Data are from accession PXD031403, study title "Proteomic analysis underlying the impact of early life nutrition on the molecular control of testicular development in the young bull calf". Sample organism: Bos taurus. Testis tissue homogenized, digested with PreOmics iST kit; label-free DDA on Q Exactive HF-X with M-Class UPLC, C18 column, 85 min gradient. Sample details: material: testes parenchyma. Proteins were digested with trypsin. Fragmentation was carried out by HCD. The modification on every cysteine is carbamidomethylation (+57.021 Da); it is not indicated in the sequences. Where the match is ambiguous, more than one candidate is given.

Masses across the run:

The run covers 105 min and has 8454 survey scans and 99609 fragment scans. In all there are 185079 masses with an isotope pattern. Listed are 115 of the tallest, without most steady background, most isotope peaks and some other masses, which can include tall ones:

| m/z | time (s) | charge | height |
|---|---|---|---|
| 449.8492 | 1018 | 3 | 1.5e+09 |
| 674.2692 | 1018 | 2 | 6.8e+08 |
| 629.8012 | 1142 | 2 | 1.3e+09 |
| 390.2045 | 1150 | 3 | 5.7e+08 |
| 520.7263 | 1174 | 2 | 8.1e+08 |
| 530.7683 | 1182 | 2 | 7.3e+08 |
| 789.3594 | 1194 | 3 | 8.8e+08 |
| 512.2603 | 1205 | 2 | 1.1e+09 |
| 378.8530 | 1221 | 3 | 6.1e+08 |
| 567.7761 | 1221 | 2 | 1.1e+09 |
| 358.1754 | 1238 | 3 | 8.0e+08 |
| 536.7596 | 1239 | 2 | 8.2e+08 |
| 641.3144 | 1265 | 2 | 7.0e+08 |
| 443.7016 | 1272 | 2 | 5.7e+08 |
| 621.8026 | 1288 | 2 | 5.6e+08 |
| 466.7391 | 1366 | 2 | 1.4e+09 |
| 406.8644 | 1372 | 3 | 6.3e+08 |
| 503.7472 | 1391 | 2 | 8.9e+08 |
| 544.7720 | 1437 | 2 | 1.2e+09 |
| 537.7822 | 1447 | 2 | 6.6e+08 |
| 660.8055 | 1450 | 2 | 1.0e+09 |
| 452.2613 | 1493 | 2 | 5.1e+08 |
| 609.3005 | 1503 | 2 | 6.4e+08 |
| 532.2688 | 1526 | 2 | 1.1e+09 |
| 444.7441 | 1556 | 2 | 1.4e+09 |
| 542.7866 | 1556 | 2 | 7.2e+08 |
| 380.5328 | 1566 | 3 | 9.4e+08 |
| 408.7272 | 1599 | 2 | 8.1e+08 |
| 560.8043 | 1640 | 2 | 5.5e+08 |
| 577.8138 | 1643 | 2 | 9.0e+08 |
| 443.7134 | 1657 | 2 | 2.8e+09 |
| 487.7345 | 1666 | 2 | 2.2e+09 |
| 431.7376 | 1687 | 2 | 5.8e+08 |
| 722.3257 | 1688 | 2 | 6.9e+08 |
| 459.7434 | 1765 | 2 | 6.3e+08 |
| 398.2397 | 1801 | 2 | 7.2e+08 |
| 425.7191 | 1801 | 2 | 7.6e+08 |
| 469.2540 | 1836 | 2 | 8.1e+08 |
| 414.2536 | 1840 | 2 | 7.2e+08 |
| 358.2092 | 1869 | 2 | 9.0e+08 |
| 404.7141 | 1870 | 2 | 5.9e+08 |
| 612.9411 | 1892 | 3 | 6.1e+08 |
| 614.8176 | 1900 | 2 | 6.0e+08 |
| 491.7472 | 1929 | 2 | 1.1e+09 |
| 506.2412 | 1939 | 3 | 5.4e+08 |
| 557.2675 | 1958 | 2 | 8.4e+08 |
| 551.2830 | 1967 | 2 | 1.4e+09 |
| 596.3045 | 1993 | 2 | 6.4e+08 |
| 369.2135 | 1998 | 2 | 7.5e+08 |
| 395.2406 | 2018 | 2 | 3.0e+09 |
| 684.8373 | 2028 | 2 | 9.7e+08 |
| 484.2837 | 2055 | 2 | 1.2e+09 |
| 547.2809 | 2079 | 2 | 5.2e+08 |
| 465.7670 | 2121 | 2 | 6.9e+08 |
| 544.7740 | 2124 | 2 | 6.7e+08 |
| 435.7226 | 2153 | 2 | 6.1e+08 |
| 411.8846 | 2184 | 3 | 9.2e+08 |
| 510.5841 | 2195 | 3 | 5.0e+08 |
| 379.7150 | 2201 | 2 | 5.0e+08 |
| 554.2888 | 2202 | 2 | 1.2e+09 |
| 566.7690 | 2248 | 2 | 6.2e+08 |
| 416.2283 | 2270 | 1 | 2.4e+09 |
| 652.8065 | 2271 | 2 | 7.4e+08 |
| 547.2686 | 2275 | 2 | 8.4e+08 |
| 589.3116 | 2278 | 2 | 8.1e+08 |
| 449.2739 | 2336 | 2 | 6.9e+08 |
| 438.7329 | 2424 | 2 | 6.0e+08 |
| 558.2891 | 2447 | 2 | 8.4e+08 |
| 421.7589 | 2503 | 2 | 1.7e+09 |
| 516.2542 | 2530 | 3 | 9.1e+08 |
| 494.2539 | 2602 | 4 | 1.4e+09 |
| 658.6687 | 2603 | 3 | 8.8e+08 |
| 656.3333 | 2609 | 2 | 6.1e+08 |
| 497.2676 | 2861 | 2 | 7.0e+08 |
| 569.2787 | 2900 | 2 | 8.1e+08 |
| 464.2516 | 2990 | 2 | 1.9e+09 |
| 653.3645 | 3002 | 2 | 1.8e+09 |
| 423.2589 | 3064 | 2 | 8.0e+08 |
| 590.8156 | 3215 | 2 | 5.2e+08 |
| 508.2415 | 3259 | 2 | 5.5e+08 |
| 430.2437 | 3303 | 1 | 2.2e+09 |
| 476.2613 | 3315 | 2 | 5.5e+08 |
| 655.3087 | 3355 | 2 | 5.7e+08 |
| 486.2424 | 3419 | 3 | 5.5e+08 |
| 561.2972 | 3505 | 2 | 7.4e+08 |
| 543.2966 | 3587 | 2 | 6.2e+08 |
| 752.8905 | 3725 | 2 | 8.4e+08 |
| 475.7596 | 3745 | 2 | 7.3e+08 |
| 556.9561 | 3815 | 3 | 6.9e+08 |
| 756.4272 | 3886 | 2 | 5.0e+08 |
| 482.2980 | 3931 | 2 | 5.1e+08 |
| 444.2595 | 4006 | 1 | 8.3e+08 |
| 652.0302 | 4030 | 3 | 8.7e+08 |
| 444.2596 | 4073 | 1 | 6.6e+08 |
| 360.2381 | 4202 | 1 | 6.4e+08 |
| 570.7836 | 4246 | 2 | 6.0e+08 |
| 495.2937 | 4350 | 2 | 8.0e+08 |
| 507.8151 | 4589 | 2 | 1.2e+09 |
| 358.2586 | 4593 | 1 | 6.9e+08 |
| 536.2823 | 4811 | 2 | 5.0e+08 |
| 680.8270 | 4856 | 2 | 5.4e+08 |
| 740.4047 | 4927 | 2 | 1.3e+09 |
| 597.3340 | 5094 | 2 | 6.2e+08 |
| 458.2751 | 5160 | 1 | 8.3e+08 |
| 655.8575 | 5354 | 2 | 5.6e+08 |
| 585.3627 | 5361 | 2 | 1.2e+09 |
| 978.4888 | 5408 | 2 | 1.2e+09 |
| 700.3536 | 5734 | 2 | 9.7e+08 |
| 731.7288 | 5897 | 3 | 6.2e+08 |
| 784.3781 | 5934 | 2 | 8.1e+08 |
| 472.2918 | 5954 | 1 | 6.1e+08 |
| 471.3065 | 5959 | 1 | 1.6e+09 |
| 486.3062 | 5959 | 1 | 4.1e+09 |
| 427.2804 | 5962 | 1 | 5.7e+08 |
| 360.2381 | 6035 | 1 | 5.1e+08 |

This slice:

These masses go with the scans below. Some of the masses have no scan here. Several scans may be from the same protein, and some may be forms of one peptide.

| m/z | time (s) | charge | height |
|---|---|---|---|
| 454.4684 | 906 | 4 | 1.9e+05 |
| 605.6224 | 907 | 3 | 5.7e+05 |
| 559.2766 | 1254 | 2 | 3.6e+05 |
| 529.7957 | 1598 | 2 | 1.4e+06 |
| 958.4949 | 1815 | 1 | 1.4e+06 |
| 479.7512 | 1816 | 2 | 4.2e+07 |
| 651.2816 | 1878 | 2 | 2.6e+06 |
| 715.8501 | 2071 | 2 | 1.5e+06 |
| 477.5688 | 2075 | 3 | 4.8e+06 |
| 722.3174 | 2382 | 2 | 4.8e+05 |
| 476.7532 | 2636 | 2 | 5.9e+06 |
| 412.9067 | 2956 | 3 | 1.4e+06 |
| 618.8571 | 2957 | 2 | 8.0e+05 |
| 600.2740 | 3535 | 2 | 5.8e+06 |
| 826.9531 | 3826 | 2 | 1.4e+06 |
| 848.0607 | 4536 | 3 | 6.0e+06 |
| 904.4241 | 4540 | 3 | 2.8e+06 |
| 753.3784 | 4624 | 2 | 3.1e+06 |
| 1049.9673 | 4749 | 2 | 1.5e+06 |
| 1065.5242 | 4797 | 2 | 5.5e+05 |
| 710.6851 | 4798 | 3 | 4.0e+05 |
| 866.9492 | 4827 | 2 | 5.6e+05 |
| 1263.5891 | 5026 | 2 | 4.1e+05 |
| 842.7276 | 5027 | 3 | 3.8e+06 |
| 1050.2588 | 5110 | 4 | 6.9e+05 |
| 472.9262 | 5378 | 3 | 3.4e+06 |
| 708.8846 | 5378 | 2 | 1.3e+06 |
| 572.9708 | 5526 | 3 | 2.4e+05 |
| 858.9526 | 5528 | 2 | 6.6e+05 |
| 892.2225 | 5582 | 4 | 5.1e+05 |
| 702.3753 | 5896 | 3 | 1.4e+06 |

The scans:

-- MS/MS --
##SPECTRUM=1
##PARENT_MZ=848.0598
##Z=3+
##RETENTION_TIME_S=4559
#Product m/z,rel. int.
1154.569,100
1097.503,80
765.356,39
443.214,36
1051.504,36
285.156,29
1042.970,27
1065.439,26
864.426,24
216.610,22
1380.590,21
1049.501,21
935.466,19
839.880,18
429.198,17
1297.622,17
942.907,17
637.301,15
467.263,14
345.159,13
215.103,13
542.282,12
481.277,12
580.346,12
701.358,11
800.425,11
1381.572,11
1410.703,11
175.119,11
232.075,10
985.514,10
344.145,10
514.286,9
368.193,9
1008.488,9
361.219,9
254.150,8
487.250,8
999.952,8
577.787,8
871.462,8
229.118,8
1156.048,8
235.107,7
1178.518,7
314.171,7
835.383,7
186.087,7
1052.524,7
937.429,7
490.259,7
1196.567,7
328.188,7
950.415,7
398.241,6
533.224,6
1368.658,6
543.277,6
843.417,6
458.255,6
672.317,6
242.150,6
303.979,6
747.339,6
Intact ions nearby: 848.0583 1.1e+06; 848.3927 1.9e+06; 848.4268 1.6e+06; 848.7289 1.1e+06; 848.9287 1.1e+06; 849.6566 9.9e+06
Suggested sequence: DALKDEYDDLSDLNAVQM(+15.99)ESVR 0.99
Peak labels: 765.36 y6, 1065.44 b9, 864.43 y7, 1380.59 b12, 1049.50 y9, 935.47 y8, 839.88 b15^2+, 637.30 y5, 701.36 y6-CH4SO, 800.43 y7-CH4SO, 175.12 y1, 985.51 y9-CH4SO, 344.15 DDL internal, 361.22 y3, 871.46 y8-CH4SO, 1178.52 b10, 835.38 b7, 490.26 y4, 950.42 b8, 533.22 b9^2+, 543.28 b5, 672.32 b6, 747.34 b13^2+
Probably mixed in: NAVITVPAYFNDSQR [z=2] - 186.09 b2, 285.16 b3, 398.24 b4, 1097.50 y9, 1196.57 y10, 1297.62 y11, 1410.70 y12

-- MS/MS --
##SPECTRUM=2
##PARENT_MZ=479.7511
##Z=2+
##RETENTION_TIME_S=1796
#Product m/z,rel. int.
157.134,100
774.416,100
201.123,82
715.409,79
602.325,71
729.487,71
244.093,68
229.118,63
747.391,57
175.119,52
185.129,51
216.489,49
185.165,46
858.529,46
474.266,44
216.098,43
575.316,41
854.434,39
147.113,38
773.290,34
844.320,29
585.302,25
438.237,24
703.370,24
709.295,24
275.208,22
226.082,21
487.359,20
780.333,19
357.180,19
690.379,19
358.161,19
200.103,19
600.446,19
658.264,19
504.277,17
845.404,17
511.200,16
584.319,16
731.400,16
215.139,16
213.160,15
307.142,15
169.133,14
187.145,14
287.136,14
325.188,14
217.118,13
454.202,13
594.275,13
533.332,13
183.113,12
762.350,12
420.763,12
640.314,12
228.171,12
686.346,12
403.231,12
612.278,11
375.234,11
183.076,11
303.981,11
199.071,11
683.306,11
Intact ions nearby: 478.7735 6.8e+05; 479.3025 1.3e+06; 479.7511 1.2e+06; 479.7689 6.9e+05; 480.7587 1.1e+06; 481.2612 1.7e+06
Suggested sequence: NEIQAIDR 0.99
Peak labels: 715.41 y6, 602.33 y5, 244.09 b2, 175.12 y1, 474.27 y4, 216.10 a2, 585.30 y5-NH3, 226.08 b2-H2O, 357.18 b3, 584.32 y5-H2O, 403.23 y3
Probably mixed in: VEEILVKK [z=2] - 147.11 y1, 229.12 b2, 275.21 y2, 358.16 b3, 487.36 y4, 600.45 y5, 729.49 y6, 858.53 y7

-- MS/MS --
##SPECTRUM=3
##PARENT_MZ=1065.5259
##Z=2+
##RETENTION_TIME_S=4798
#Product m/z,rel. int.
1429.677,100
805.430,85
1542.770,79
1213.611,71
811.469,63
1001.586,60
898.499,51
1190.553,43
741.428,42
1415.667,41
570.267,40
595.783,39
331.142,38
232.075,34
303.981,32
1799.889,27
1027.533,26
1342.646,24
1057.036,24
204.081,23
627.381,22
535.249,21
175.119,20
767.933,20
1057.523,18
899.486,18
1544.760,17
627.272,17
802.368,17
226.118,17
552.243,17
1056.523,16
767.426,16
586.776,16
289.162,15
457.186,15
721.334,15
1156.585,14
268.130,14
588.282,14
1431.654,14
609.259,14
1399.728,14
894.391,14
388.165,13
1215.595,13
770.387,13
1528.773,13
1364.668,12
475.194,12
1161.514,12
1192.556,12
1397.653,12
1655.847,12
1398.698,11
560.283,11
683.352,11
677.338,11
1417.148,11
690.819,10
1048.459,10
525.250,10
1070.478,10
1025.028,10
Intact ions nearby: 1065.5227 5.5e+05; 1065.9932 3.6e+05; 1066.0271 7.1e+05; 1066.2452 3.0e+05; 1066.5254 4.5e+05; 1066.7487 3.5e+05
Suggested sequence: CAVGSILSEGEESPSPELIR 0.99
Peak labels: 1429.68 y13, 1542.77 y14, 1213.61 y11, 811.47 y7, 898.50 y8, 570.27 b6-H2O, 331.14 b3, 232.08 b2, 1799.89 y17, 1027.53 y9, 1342.65 y12, 204.08 a2, 627.38 y5, 175.12 y1, 1056.52 precursor-H2O^2+, 457.19 b5-H2O, 1156.59 y10, 588.28 b6, 388.17 b4, 770.39 b8-H2O, 475.19 b5, 1655.85 y15, 560.28 a6, 683.35 b7-H2O

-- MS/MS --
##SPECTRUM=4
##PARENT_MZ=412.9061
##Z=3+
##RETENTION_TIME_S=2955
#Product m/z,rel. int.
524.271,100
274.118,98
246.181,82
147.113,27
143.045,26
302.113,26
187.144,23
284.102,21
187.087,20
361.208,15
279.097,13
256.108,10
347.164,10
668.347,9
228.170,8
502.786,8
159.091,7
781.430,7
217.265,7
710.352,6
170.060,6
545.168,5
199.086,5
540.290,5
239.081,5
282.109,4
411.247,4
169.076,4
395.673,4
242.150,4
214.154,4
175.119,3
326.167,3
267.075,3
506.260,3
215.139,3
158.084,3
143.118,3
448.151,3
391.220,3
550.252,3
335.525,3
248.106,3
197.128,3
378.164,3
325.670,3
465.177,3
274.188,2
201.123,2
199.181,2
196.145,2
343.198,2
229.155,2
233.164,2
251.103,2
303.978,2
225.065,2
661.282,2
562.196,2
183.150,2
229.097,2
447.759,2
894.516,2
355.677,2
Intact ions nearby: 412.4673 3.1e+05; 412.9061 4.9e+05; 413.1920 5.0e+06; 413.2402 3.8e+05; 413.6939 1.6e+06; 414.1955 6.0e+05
Suggested sequence: TLQLIQEHVR 0.90
Peak labels: 187.14 a2, 668.35 y5, 502.79 y8-H2O^2+, 781.43 y6, 540.29 y4, 411.25 y3, 175.12 y1, 215.14 b2, 391.22 y6^2+, 197.13 b2-H2O, 325.67 y5-H2O^2+, 274.19 y2, 343.20 b3, 447.76 y7^2+, 894.52 y7

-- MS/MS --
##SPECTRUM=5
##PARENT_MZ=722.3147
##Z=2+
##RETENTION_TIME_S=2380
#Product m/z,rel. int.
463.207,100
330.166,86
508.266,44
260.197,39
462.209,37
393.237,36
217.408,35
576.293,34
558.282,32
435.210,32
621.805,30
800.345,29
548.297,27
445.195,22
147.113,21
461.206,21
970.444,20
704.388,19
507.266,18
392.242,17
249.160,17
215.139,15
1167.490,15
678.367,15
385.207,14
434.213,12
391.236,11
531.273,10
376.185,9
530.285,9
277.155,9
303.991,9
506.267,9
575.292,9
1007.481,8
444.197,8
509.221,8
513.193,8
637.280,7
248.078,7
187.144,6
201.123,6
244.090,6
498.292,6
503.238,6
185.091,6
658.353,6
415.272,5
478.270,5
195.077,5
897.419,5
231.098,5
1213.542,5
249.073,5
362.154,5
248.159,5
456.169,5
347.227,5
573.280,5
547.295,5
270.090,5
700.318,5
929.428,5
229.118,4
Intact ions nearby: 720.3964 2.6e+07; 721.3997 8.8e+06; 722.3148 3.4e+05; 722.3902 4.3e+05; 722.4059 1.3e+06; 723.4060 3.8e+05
Suggested sequence: ETDQGIYQCMAK 0.90
Peak labels: 800.35 y6, 147.11 y1, 970.44 y8, 509.22 y4, 513.19 b5-H2O, 637.28 y5, 201.12 y2-NH3, 231.10 b2, 1213.54 y10, 456.17 b4-H2O

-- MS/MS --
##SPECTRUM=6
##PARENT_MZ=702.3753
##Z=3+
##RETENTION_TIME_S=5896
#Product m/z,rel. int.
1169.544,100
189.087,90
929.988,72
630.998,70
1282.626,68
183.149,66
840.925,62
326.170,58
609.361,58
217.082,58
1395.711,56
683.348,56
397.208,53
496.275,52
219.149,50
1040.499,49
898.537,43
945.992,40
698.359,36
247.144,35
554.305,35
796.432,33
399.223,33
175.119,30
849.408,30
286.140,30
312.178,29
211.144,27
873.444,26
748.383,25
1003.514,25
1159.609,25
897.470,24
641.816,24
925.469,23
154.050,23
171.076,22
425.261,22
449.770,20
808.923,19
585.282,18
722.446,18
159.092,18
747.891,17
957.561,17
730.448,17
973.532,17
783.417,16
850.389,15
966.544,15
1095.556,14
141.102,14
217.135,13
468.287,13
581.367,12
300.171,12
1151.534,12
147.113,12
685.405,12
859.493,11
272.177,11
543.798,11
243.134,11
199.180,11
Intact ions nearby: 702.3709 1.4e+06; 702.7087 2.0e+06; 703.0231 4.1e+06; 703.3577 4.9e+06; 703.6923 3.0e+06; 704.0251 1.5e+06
Suggested sequence: VFLENVIRDAVTYTEHAK 0.85; else something unlisted 0.15
Peak labels: 929.99 y16^2+, 219.15 a2, 247.14 b2, 849.41 y7, 873.44 y15^2+, 1003.51 y17^2+, 808.92 y14^2+, 147.11 y1, 543.80 b9^2+
Probably mixed in: SEPLDAVLIEDELEELHR [z=3] - 175.12 y1, 217.08 b2, 312.18 y2, 425.26 y3, 554.31 y4, 683.35 y5, 796.43 y6, 925.47 y7, 1040.50 y8, 1169.54 y9, 1282.63 y10, 1395.71 y11

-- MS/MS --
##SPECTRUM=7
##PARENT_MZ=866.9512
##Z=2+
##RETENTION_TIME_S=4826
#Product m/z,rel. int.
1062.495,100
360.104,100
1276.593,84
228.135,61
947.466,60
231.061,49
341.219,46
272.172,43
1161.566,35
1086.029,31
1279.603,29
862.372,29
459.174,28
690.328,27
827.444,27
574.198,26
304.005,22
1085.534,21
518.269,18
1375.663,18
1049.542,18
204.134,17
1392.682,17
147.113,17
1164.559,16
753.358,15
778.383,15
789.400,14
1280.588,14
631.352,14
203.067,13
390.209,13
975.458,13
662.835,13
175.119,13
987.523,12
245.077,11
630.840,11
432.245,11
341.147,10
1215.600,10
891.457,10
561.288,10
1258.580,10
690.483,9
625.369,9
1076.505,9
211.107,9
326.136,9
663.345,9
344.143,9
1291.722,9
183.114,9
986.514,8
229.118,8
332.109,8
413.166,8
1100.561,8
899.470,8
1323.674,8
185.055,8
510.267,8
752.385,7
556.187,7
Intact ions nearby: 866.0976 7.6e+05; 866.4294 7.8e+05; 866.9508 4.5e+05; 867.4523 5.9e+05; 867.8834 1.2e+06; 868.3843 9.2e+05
Suggested sequence: LNLLDDGTLM(+15.99)IQNTR 0.99
Peak labels: 228.14 b2, 341.22 b3, 1279.60 y11, 518.27 y4, 1375.66 y12-NH3, 1049.54 y9, 1392.68 y12, 1164.56 y10, 778.38 y6, 631.35 y5, 390.21 y3, 175.12 y1, 1215.60 y11-CH4SO, 211.11 b2-NH3, 344.14 LDD internal

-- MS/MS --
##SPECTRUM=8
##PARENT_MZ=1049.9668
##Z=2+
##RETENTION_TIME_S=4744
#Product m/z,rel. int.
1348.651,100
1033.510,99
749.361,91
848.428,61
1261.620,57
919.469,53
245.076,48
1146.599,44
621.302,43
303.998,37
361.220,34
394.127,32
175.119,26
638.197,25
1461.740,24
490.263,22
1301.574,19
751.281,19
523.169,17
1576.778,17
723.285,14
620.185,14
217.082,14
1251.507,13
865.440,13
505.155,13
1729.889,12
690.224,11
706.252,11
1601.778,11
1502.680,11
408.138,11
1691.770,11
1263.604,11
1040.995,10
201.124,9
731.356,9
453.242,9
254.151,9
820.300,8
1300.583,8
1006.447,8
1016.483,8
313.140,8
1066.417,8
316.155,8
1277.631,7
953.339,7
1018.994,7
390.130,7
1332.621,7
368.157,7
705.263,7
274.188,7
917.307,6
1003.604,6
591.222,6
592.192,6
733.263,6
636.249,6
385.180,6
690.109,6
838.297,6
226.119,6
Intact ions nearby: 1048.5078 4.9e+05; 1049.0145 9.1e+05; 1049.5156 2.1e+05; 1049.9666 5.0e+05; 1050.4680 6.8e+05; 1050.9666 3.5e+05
Against scan 1, this peptide measures about 443.24 Da lighter. The peaks in common include scan 1's y1, y3 and y4.
Suggested sequence: DEYDDLSDLNAVQMESVR 0.99
Peak labels: 1348.65 y12, 1033.51 y9, 749.36 y6, 848.43 y7, 1261.62 y11, 919.47 y8, 245.08 b2, 1146.60 y10, 621.30 y5, 361.22 y3, 394.13 YDD internal, 175.12 y1, 638.20 b5, 1461.74 y13, 490.26 y4, 751.28 b6, 523.17 b4, 1576.78 y14, 723.29 a6, 620.19 b5-H2O, 217.08 a2, 1251.51 b11, 505.16 b4-H2O, 408.14 b3, 1691.77 y15, 201.12 LS internal, 731.36 y6-H2O, 820.30 b7-H2O, 1016.48 y9-NH3, 1066.42 b9, 953.34 b8, 390.13 b3-H2O, 274.19 y2, 733.26 b6-H2O

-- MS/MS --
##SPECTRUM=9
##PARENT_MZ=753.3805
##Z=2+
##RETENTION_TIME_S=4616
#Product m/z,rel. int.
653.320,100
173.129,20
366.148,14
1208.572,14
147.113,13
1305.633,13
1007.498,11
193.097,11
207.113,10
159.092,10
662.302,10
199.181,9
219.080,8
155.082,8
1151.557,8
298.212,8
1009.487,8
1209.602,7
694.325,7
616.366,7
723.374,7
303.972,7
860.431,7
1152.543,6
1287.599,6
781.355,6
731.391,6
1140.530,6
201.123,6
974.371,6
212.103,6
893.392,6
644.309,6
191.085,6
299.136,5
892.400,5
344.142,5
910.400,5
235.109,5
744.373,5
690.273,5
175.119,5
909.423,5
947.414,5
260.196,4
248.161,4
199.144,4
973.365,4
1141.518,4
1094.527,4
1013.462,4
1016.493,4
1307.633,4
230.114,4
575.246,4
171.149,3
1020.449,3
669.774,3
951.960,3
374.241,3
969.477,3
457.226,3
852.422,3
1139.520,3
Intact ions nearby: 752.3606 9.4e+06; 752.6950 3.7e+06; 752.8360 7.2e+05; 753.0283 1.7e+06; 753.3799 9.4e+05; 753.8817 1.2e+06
Suggested sequence: SIPGGSFEDLENLK 0.99
Peak labels: 653.32 y12^2+, 173.13 a2, 1208.57 y11, 147.11 y1, 1305.63 y12, 1007.50 y8, 207.11 SF-CO internal, 155.08 PG internal, 1151.56 y10, 616.37 y5, 860.43 y7, 731.39 y6, 201.12 b2, 212.10 PGG internal, 644.31 y12-H2O^2+, 299.14 PGGS internal, 235.11 SF internal, 744.37 precursor-H2O^2+, 260.20 y2, 1094.53 y9, 575.25 PGGSFE internal, 374.24 y3
Probably mixed in: M(+15.99)AFMVQSPMFDGK [z=2] - 219.08 b2, 366.15 b3, 694.33 y6, 781.36 y7, 1139.52 y10

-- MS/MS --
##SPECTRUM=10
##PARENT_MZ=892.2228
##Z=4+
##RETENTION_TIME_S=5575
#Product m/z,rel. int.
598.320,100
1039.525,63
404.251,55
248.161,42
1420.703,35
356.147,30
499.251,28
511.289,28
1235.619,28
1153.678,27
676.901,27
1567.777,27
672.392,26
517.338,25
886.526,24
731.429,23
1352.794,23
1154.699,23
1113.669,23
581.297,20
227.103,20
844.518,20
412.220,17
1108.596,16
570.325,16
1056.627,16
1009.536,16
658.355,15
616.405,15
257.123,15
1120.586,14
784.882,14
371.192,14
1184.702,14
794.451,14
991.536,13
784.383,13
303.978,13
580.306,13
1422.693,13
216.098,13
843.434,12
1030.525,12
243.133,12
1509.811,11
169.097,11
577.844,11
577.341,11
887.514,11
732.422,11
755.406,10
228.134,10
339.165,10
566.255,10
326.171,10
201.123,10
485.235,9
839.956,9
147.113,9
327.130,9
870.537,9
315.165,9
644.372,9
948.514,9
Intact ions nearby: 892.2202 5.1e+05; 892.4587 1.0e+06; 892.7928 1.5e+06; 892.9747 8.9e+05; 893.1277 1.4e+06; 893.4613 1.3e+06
Suggested sequence: EVEPEVVAEGAPGRPVAELQPEEPAVTLPSEVLK 0.60; else something unlisted 0.40
Peak labels: 1420.70 b14, 1153.68 y11, 672.39 y6, 886.53 y8, 1056.63 y10, 577.84 y11^2+ isotope, 577.34 y11^2+, 201.12 a2, 147.11 y1

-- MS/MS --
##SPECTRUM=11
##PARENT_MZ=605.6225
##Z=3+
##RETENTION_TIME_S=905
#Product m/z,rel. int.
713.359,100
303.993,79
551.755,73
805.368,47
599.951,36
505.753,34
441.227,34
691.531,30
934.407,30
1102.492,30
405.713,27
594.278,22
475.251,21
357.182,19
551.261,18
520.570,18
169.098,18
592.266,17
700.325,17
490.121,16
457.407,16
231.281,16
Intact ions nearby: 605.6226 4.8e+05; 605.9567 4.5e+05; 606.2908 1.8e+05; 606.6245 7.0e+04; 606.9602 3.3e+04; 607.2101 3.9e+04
Suggested sequence: RKPDSEPAENTDEAQK 0.90
Peak labels: 713.36 b6, 551.76 y10^2+, 805.37 y7, 599.95 precursor-NH3^3+, 505.75 b9^2+, 441.23 b8^2+, 934.41 y8, 1102.49 y10, 405.71 b7^2+, 475.25 y4, 357.18 b6^2+, 169.10 PA internal

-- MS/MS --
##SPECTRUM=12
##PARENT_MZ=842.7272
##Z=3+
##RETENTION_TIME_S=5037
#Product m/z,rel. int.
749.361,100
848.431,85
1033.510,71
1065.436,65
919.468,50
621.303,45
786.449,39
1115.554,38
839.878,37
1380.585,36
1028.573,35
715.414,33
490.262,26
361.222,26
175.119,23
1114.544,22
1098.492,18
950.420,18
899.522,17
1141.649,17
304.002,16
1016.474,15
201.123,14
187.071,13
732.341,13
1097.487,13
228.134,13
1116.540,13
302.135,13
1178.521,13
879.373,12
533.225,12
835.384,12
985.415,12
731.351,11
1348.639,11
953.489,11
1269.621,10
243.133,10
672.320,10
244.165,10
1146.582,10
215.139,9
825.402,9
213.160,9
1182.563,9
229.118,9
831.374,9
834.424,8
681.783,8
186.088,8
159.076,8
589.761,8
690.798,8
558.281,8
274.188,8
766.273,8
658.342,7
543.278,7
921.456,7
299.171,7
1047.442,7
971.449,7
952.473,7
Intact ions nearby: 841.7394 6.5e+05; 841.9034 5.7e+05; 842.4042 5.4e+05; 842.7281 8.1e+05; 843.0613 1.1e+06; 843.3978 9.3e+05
Against scan 1, this peptide measures about 16.00 Da lighter. Shared peaks include scan 1's b9, b9^2+, b10, b12, b15^2+, y1, y3 and y4. Shifted by that mass: that scan's y5 to 621.30, y6 to 749.36, y7 to 848.43, y8 to 919.47, y9 to 1033.51.
Suggested sequence: DALKDEYDDLSDLNAVQMESVR 0.99
Peak labels: 749.36 y6, 848.43 y7, 1033.51 y9, 1065.44 b9, 919.47 y8, 621.30 y5, 839.88 b15^2+, 1380.59 b12, 490.26 y4, 361.22 y3, 175.12 y1, 950.42 b8, 1016.47 y9-NH3, 201.12 LS internal, 187.07 b2, 732.34 y6-NH3, 228.13 LN internal, 1178.52 b10, 533.23 b9^2+, 835.38 b7, 731.35 y6-H2O, 1348.64 y12, 672.32 b6, 1146.58 y10, 229.12 DL internal, 831.37 b15-NH3^2+, 681.78 b12-H2O^2+, 186.09 NA internal, 159.08 a2, 589.76 b10^2+, 690.80 b12^2+, 274.19 y2, 543.28 b5, 299.17 LNA internal
Probably mixed in: LESSQLEIAGLEQLR [z=2] - 243.13 b2, 658.34 b6, 715.41 y6, 786.45 y7, 1028.57 y9

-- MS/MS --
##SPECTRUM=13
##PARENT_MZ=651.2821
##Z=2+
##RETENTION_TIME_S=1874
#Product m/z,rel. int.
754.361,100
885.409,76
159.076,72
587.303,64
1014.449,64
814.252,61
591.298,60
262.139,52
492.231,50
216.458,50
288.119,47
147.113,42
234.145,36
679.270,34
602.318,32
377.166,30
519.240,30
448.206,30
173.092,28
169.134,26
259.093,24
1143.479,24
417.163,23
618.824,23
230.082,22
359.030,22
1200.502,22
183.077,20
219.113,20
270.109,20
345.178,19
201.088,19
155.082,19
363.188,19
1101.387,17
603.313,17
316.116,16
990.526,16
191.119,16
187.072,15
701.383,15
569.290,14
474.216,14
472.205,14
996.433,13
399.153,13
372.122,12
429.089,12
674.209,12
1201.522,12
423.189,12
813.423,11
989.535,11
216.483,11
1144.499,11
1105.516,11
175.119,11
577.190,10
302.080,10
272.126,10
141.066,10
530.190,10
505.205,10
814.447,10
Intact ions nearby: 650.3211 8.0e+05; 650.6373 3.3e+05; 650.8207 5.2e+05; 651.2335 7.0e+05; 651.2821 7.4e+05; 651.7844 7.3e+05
Suggested sequence: TGEEMYVEESK 0.99
Peak labels: 754.36 y6, 885.41 y7, 159.08 b2, 1014.45 y8, 591.30 y5, 492.23 y4, 288.12 b3, 147.11 y1, 234.15 y2, 259.09 EE internal, 1143.48 y9, 417.16 b4, 1200.50 y10, 270.11 b3-H2O, 345.18 y3-H2O, 363.19 y3, 316.12 GEE internal, 187.07 GE internal, 474.22 y4-H2O, 996.43 y8-H2O, 399.15 b4-H2O, 141.07 b2-H2O, 530.19 b5-H2O

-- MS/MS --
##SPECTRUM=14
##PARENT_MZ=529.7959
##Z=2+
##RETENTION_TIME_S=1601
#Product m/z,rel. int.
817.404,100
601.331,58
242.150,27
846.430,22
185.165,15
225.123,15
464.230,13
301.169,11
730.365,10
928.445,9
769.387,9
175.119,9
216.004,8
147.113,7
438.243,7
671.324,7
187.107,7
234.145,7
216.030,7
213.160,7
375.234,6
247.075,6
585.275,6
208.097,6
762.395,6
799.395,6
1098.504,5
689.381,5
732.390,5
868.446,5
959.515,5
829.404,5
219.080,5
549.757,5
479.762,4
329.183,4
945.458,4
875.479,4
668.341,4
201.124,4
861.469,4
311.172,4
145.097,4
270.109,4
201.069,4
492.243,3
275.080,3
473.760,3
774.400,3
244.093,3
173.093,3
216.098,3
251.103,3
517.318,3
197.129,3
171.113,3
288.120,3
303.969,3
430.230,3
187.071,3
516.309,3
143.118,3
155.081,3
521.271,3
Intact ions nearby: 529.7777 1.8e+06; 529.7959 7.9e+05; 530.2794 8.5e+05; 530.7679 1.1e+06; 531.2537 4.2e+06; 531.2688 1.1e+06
Suggested sequence: VLNEQLQSK 0.90
Peak labels: 846.43 y7, 185.17 a2, 147.11 y1, 234.15 y2, 213.16 b2, 732.39 y6, 959.52 y8, 829.40 y7-NH3
Probably mixed in: LQSEPESIR [z=2] - 175.12 y1, 242.15 b2, 329.18 b3, 375.23 y3, 601.33 y5, 817.40 y7, 945.46 y8

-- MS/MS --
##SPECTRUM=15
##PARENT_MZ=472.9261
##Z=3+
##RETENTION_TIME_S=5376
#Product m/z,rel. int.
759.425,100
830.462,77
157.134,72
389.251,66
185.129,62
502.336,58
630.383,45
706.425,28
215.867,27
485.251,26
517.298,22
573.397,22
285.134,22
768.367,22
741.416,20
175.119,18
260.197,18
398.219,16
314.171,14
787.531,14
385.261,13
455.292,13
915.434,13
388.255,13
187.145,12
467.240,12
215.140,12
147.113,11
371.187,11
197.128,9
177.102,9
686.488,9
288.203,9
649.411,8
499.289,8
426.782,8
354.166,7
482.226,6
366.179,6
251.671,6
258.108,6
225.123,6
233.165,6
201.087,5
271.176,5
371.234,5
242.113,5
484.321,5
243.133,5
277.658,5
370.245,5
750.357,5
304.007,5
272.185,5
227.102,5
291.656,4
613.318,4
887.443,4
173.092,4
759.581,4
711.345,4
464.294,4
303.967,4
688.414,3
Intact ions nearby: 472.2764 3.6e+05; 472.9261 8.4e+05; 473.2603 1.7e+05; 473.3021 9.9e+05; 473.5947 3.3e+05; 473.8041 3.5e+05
Suggested sequence: FHISPEGFLTIR 0.99
Peak labels: 389.25 y3, 502.34 y4, 706.43 y6, 485.25 b4, 285.13 b2, 768.37 b7, 175.12 y1, 398.22 b3, 915.43 b8, 467.24 b4-H2O, 288.20 y2, 251.67 y4^2+, 271.18 y2-NH3, 484.32 y4-H2O, 750.36 b7-H2O, 291.66 b5^2+, 887.44 a8, 711.35 b6, 688.41 y6-H2O

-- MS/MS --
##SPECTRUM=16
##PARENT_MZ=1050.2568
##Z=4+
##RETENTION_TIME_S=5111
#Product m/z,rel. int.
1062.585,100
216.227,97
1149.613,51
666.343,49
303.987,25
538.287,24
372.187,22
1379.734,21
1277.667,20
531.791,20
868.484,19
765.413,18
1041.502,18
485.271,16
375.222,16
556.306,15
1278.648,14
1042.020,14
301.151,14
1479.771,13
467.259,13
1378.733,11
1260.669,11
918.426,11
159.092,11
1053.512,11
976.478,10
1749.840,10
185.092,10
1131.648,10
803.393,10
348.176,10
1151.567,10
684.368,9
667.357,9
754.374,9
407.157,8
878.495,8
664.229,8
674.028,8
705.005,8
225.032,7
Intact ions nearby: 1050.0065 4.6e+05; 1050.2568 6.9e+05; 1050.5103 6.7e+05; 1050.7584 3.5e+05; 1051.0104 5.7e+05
Suggested sequence: TAQALAQLAAQHSQSGTTTTSSWDMGSTTQSPSLVQYDLK as its M+1 isotope 0.80; else TAQALAQLAAQ(+0.98)HSQSGTTTTSSWDMGSTTQSPSLVQYDLK 0.05; else something unlisted 0.15
The extra dalton could be deamidation or an isotope peak.
Peak labels (first sequence): 1062.59 y9, 1149.61 y10, 666.34 y5, 538.29 y4, 372.19 b4, 1379.73 y12 isotope, 1277.67 y11, 531.79 y9^2+, 868.48 b9, 765.41 y6, 485.27 b5, 375.22 y3, 556.31 b6, 301.15 b3, 1479.77 y13, 467.26 b5-H2O, 1378.73 y12, 159.09 W immonium, 185.09 SP internal, 684.37 b7, 407.16 QYD internal, 878.50 y7

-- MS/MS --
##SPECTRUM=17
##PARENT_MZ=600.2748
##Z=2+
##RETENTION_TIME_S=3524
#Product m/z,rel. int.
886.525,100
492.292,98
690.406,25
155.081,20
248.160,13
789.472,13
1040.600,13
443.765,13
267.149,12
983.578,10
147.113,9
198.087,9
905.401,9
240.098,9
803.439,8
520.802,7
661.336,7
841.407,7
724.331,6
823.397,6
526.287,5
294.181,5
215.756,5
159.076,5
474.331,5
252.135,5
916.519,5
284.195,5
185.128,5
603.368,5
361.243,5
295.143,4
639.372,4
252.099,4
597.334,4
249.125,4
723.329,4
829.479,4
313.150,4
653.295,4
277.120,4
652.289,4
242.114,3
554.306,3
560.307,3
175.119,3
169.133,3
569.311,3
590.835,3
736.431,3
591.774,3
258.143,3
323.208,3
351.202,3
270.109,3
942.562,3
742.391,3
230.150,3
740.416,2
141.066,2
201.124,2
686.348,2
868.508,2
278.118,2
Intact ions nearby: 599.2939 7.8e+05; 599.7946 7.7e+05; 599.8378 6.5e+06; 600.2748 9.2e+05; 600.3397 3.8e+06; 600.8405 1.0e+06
Suggested sequence: FFDEPM(+15.99)ELR 0.90
Peak labels: 267.15 a2, 905.40 y7, 661.34 y5, 841.41 y7-CH4SO, 295.14 b2, 597.33 y5-CH4SO, 175.12 y1

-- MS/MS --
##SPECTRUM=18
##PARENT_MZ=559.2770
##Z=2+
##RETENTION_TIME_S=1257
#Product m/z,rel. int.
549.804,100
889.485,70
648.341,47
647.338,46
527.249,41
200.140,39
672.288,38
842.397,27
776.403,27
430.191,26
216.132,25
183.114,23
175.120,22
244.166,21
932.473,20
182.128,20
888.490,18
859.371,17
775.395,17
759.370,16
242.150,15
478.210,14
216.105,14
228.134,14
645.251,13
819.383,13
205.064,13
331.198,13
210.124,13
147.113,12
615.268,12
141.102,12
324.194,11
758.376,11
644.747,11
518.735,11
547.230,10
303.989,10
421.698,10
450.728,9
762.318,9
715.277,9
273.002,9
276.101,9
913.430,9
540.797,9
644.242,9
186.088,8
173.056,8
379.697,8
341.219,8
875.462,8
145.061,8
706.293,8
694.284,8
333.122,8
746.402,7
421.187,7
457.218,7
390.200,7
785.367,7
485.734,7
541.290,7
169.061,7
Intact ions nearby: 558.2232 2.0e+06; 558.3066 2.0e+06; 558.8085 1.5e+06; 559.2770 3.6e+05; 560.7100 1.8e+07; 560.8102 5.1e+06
Suggested sequence: NIALEEDGTR 0.90
Peak labels: 200.14 a2, 842.40 b8, 175.12 y1, 228.13 b2, 819.38 y7, 210.12 b2-H2O, 706.29 y6, 785.37 b7, 541.29 b5

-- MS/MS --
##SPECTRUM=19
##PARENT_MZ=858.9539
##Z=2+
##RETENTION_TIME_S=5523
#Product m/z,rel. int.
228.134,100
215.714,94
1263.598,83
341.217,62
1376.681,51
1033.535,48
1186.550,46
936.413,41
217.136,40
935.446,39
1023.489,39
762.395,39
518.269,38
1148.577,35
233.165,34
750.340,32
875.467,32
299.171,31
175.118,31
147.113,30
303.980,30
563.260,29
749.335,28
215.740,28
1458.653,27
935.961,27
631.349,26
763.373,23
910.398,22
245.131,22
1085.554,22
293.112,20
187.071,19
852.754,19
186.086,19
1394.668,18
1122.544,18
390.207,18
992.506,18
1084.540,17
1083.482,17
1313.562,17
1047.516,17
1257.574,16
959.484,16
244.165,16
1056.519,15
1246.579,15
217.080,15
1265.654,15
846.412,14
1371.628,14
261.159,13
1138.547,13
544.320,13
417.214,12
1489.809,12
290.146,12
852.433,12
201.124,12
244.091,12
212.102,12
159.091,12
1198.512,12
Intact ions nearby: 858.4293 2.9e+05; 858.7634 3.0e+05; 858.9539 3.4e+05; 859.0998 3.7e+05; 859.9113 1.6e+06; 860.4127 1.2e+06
Against scan 7, this peptide measures about 15.99 Da lighter. The peaks in common include scan 7's b2, b3, y1, y3, y4 and y5. Shifted by that mass: that scan's y6 to 762.40, y9 to 1033.54, y10 to 1148.58, y11 to 1263.60, y12 to 1376.68.
Suggested sequence: LNLLDDGTLMIQNTR 0.99
Peak labels: 228.13 b2, 1263.60 y11, 341.22 b3, 1376.68 y12, 1033.54 y9, 762.40 y6, 518.27 y4, 1148.58 y10, 875.47 y7, 175.12 y1, 631.35 y5, 390.21 y3, 959.48 y8-NH3, 1246.58 y11-NH3

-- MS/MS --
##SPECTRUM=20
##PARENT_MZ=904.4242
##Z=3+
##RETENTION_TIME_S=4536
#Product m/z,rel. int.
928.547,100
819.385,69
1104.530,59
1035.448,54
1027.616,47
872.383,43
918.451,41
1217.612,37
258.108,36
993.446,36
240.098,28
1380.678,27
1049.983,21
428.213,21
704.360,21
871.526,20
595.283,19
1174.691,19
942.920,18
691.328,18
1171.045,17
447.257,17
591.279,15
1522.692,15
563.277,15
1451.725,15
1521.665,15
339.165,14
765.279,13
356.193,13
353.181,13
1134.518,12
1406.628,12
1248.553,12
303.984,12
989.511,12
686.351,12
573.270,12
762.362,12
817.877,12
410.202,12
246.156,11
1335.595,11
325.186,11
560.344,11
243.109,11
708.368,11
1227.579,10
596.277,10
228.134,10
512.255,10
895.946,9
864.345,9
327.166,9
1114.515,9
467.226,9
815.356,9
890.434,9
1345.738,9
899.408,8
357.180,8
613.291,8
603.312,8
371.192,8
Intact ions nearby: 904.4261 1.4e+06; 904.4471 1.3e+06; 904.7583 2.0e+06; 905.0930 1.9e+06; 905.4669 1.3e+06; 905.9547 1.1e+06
Suggested sequence: EQINQLTSYIDASNVYGSSEHEAR 0.99
Peak labels: 1035.45 y9, 872.38 y8, 258.11 b2, 993.45 y18^2+, 240.10 b2-H2O, 1049.98 y19^2+, 595.28 b5-H2O, 942.92 y17^2+, 1171.05 y21^2+, 1521.67 y14, 356.19 QIN internal, 353.18 b3-H2O, 1134.52 y10, 1406.63 y13, 1248.55 y11, 817.88 y15^2+, 246.16 y2, 1335.60 y12, 708.37 b6-H2O, 1227.58 y22^2+, 596.28 b5-NH3, 512.26 y4, 467.23 b4-H2O, 815.36 y7, 899.41 y16^2+, 613.29 b5, 371.19 b3

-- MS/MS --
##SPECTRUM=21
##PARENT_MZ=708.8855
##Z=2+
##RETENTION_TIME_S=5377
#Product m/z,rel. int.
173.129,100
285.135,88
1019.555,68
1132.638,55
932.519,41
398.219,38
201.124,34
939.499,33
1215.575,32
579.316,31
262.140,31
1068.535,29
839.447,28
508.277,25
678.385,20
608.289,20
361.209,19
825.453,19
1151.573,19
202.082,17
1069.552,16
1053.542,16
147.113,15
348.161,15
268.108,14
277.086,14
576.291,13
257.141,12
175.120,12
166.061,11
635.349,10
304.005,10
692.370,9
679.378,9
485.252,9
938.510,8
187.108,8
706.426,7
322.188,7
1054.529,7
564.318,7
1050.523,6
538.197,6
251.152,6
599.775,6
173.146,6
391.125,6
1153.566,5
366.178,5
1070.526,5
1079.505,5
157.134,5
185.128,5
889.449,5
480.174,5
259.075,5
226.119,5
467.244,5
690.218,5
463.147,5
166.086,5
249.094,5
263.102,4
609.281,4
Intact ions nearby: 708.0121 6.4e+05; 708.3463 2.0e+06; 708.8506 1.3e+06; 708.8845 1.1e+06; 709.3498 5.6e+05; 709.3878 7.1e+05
Same neutral mass as scan 15, at another charge and at about the same time. Recurring here: scan 15's b2, b3, b4, y1 and y6.
Suggested sequence: FHISPEGFLTIR 0.99
Peak labels: 285.14 b2, 1019.56 y9, 1132.64 y10, 932.52 y8, 398.22 b3, 257.14 a2, 175.12 y1, 635.35 y11^2+, 485.25 b4, 706.43 y6, 467.24 b4-H2O
Probably mixed in: TVM(+15.99)ENFVAFVDK [z=2] - 147.11 y1, 201.12 b2, 262.14 y2, 348.16 b3, 361.21 y3, 508.28 y4, 579.32 y5, 678.39 y6, 825.45 y7, 939.50 y8, 1068.54 y9, 1215.58 y10

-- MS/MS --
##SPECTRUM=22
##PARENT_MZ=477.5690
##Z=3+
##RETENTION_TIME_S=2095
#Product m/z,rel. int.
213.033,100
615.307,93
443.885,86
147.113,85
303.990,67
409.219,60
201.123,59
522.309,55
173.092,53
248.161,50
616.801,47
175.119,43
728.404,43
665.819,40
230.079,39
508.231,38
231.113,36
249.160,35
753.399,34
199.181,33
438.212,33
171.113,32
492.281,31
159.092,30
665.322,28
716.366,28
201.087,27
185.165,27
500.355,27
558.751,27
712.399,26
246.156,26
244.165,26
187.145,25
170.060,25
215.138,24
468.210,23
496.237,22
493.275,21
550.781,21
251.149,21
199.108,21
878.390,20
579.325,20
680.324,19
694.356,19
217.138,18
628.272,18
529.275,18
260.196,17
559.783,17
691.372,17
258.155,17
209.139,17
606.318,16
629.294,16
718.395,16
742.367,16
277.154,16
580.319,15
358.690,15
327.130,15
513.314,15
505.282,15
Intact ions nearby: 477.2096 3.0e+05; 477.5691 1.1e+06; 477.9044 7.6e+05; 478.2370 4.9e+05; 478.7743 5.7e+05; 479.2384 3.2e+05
Suggested sequence: TPNDSTVHSPFTK 0.99
Peak labels: 443.89 y12^3+, 147.11 y1, 248.16 y2, 616.80 y11^2+, 665.82 y12^2+ isotope, 171.11 a2, 492.28 y4, 665.32 y12^2+, 716.37 y6, 550.78 y10-H2O^2+, 199.11 b2, 559.78 y10^2+, 358.69 y6^2+

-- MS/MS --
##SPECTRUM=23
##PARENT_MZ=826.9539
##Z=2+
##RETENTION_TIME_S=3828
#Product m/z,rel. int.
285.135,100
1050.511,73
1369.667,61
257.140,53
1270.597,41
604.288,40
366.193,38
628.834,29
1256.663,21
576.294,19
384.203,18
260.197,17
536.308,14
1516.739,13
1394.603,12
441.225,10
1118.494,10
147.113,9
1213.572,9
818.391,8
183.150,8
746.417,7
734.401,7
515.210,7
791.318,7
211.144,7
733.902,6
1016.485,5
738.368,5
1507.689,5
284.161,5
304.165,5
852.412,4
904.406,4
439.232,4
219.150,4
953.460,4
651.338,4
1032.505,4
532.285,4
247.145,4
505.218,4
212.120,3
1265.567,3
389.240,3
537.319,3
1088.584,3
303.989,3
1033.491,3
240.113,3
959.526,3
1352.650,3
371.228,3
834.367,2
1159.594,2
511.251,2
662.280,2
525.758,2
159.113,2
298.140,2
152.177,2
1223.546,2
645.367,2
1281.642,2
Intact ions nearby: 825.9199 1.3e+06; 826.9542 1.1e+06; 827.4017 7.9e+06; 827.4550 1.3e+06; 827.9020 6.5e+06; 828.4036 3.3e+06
Suggested sequence: SVPLPAENVTITAGQR 0.90
Peak labels: 628.83 y12^2+, 1256.66 y12, 746.42 y7, 734.40 y14^2+ isotope, 733.90 y14^2+, 284.16 b3, 532.29 y5, 959.53 y9, 159.11 a2, 645.37 y6

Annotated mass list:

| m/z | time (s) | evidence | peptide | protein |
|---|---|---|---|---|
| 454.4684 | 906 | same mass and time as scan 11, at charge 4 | RKPDSEPAENTDEAQK | ARFGAP3 |
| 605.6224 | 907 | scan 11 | RKPDSEPAENTDEAQK | ARFGAP3 |
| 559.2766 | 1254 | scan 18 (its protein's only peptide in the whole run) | NIALEEDGTR | NEURL4 (rests on one peptide) |
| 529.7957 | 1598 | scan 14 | VLNEQLQSK | AZI2 |
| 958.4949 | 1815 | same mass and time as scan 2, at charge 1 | NEIQAIDR | PXDN |
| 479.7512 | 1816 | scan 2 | NEIQAIDR | PXDN |
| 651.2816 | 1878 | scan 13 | TGEEMYVEESK | LETM1 |
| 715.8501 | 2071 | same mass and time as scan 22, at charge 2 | TPNDSTVHSPFTK | UBAP2L |
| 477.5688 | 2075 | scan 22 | TPNDSTVHSPFTK | UBAP2L |
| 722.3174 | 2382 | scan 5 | ETDQGIYQCMAK | PXDN |
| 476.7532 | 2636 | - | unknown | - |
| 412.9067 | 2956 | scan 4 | TLQLIQEHVR | PXDN |
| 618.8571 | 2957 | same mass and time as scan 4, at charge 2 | TLQLIQEHVR | PXDN |
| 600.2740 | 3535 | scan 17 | FFDEPM(+15.99)ELR | ARFGAP3 |
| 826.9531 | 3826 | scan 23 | SVPLPAENVTITAGQR | UBAP2L |
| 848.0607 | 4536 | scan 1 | DALKDEYDDLSDLNAVQM(+15.99)ESVR | PGRMC2 |
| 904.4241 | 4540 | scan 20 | EQINQLTSYIDASNVYGSSEHEAR | PXDN |
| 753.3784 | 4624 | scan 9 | SIPGGSFEDLENLK | PXDN |
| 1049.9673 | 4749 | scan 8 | DEYDDLSDLNAVQMESVR | PGRMC2 |
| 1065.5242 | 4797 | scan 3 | CAVGSILSEGEESPSPELIR | TEX264 |
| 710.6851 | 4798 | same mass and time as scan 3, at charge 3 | CAVGSILSEGEESPSPELIR | TEX264 |
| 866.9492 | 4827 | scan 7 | LNLLDDGTLM(+15.99)IQNTR | PXDN |
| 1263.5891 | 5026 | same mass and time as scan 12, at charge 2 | DALKDEYDDLSDLNAVQMESVR | PGRMC2 |
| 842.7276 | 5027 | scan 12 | DALKDEYDDLSDLNAVQMESVR | PGRMC2 |
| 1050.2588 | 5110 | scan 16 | TAQALAQLAAQHSQSGTTTTSSWDMGSTTQSPSLVQYDLK as its M+1 isotope (uncertain) | UBAP2L |
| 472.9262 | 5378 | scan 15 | FHISPEGFLTIR | PXDN |
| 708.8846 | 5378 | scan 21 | FHISPEGFLTIR | PXDN |
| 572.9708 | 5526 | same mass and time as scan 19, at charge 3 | LNLLDDGTLMIQNTR | PXDN |
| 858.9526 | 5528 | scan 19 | LNLLDDGTLMIQNTR | PXDN |
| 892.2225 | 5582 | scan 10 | EVEPEVVAEGAPGRPVAELQPEEPAVTLPSEVLK (uncertain) | LETM1, if the peptide is right |
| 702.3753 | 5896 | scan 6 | VFLENVIRDAVTYTEHAK | Histone H4 (P62803) |

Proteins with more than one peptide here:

- Scans 1, 8 and 12: 2 peptides of Membrane-associated progesterone receptor component 1 (PGRMC2, F6QJJ8). These scans cover residues 187-208 of its 247 residues.
- Scans 2, 4, 5, 7, 9, 15, 19, 20 and 21: 7 peptides of Lactoperoxidase (PXDN, A0A3Q1LMN6). These scans cover residues 97-110, 117-124, 291-317, 568-579, 679-688 and 898-921 of its 1475 residues.
- Scans 11 and 17: 2 peptides of ADP-ribosylation factor GTPase-activating protein 3 (ARFGAP3, Q17R07). These scans cover residues 357-365 and 405-420 of its 517 residues.
- Scans 16, 22 and 23: 3 peptides of Ubiquitin associated protein 2 like (UBAP2L, A0AAA9TFY7). These scans cover residues 266-281 and 368-420 of its 1172 residues.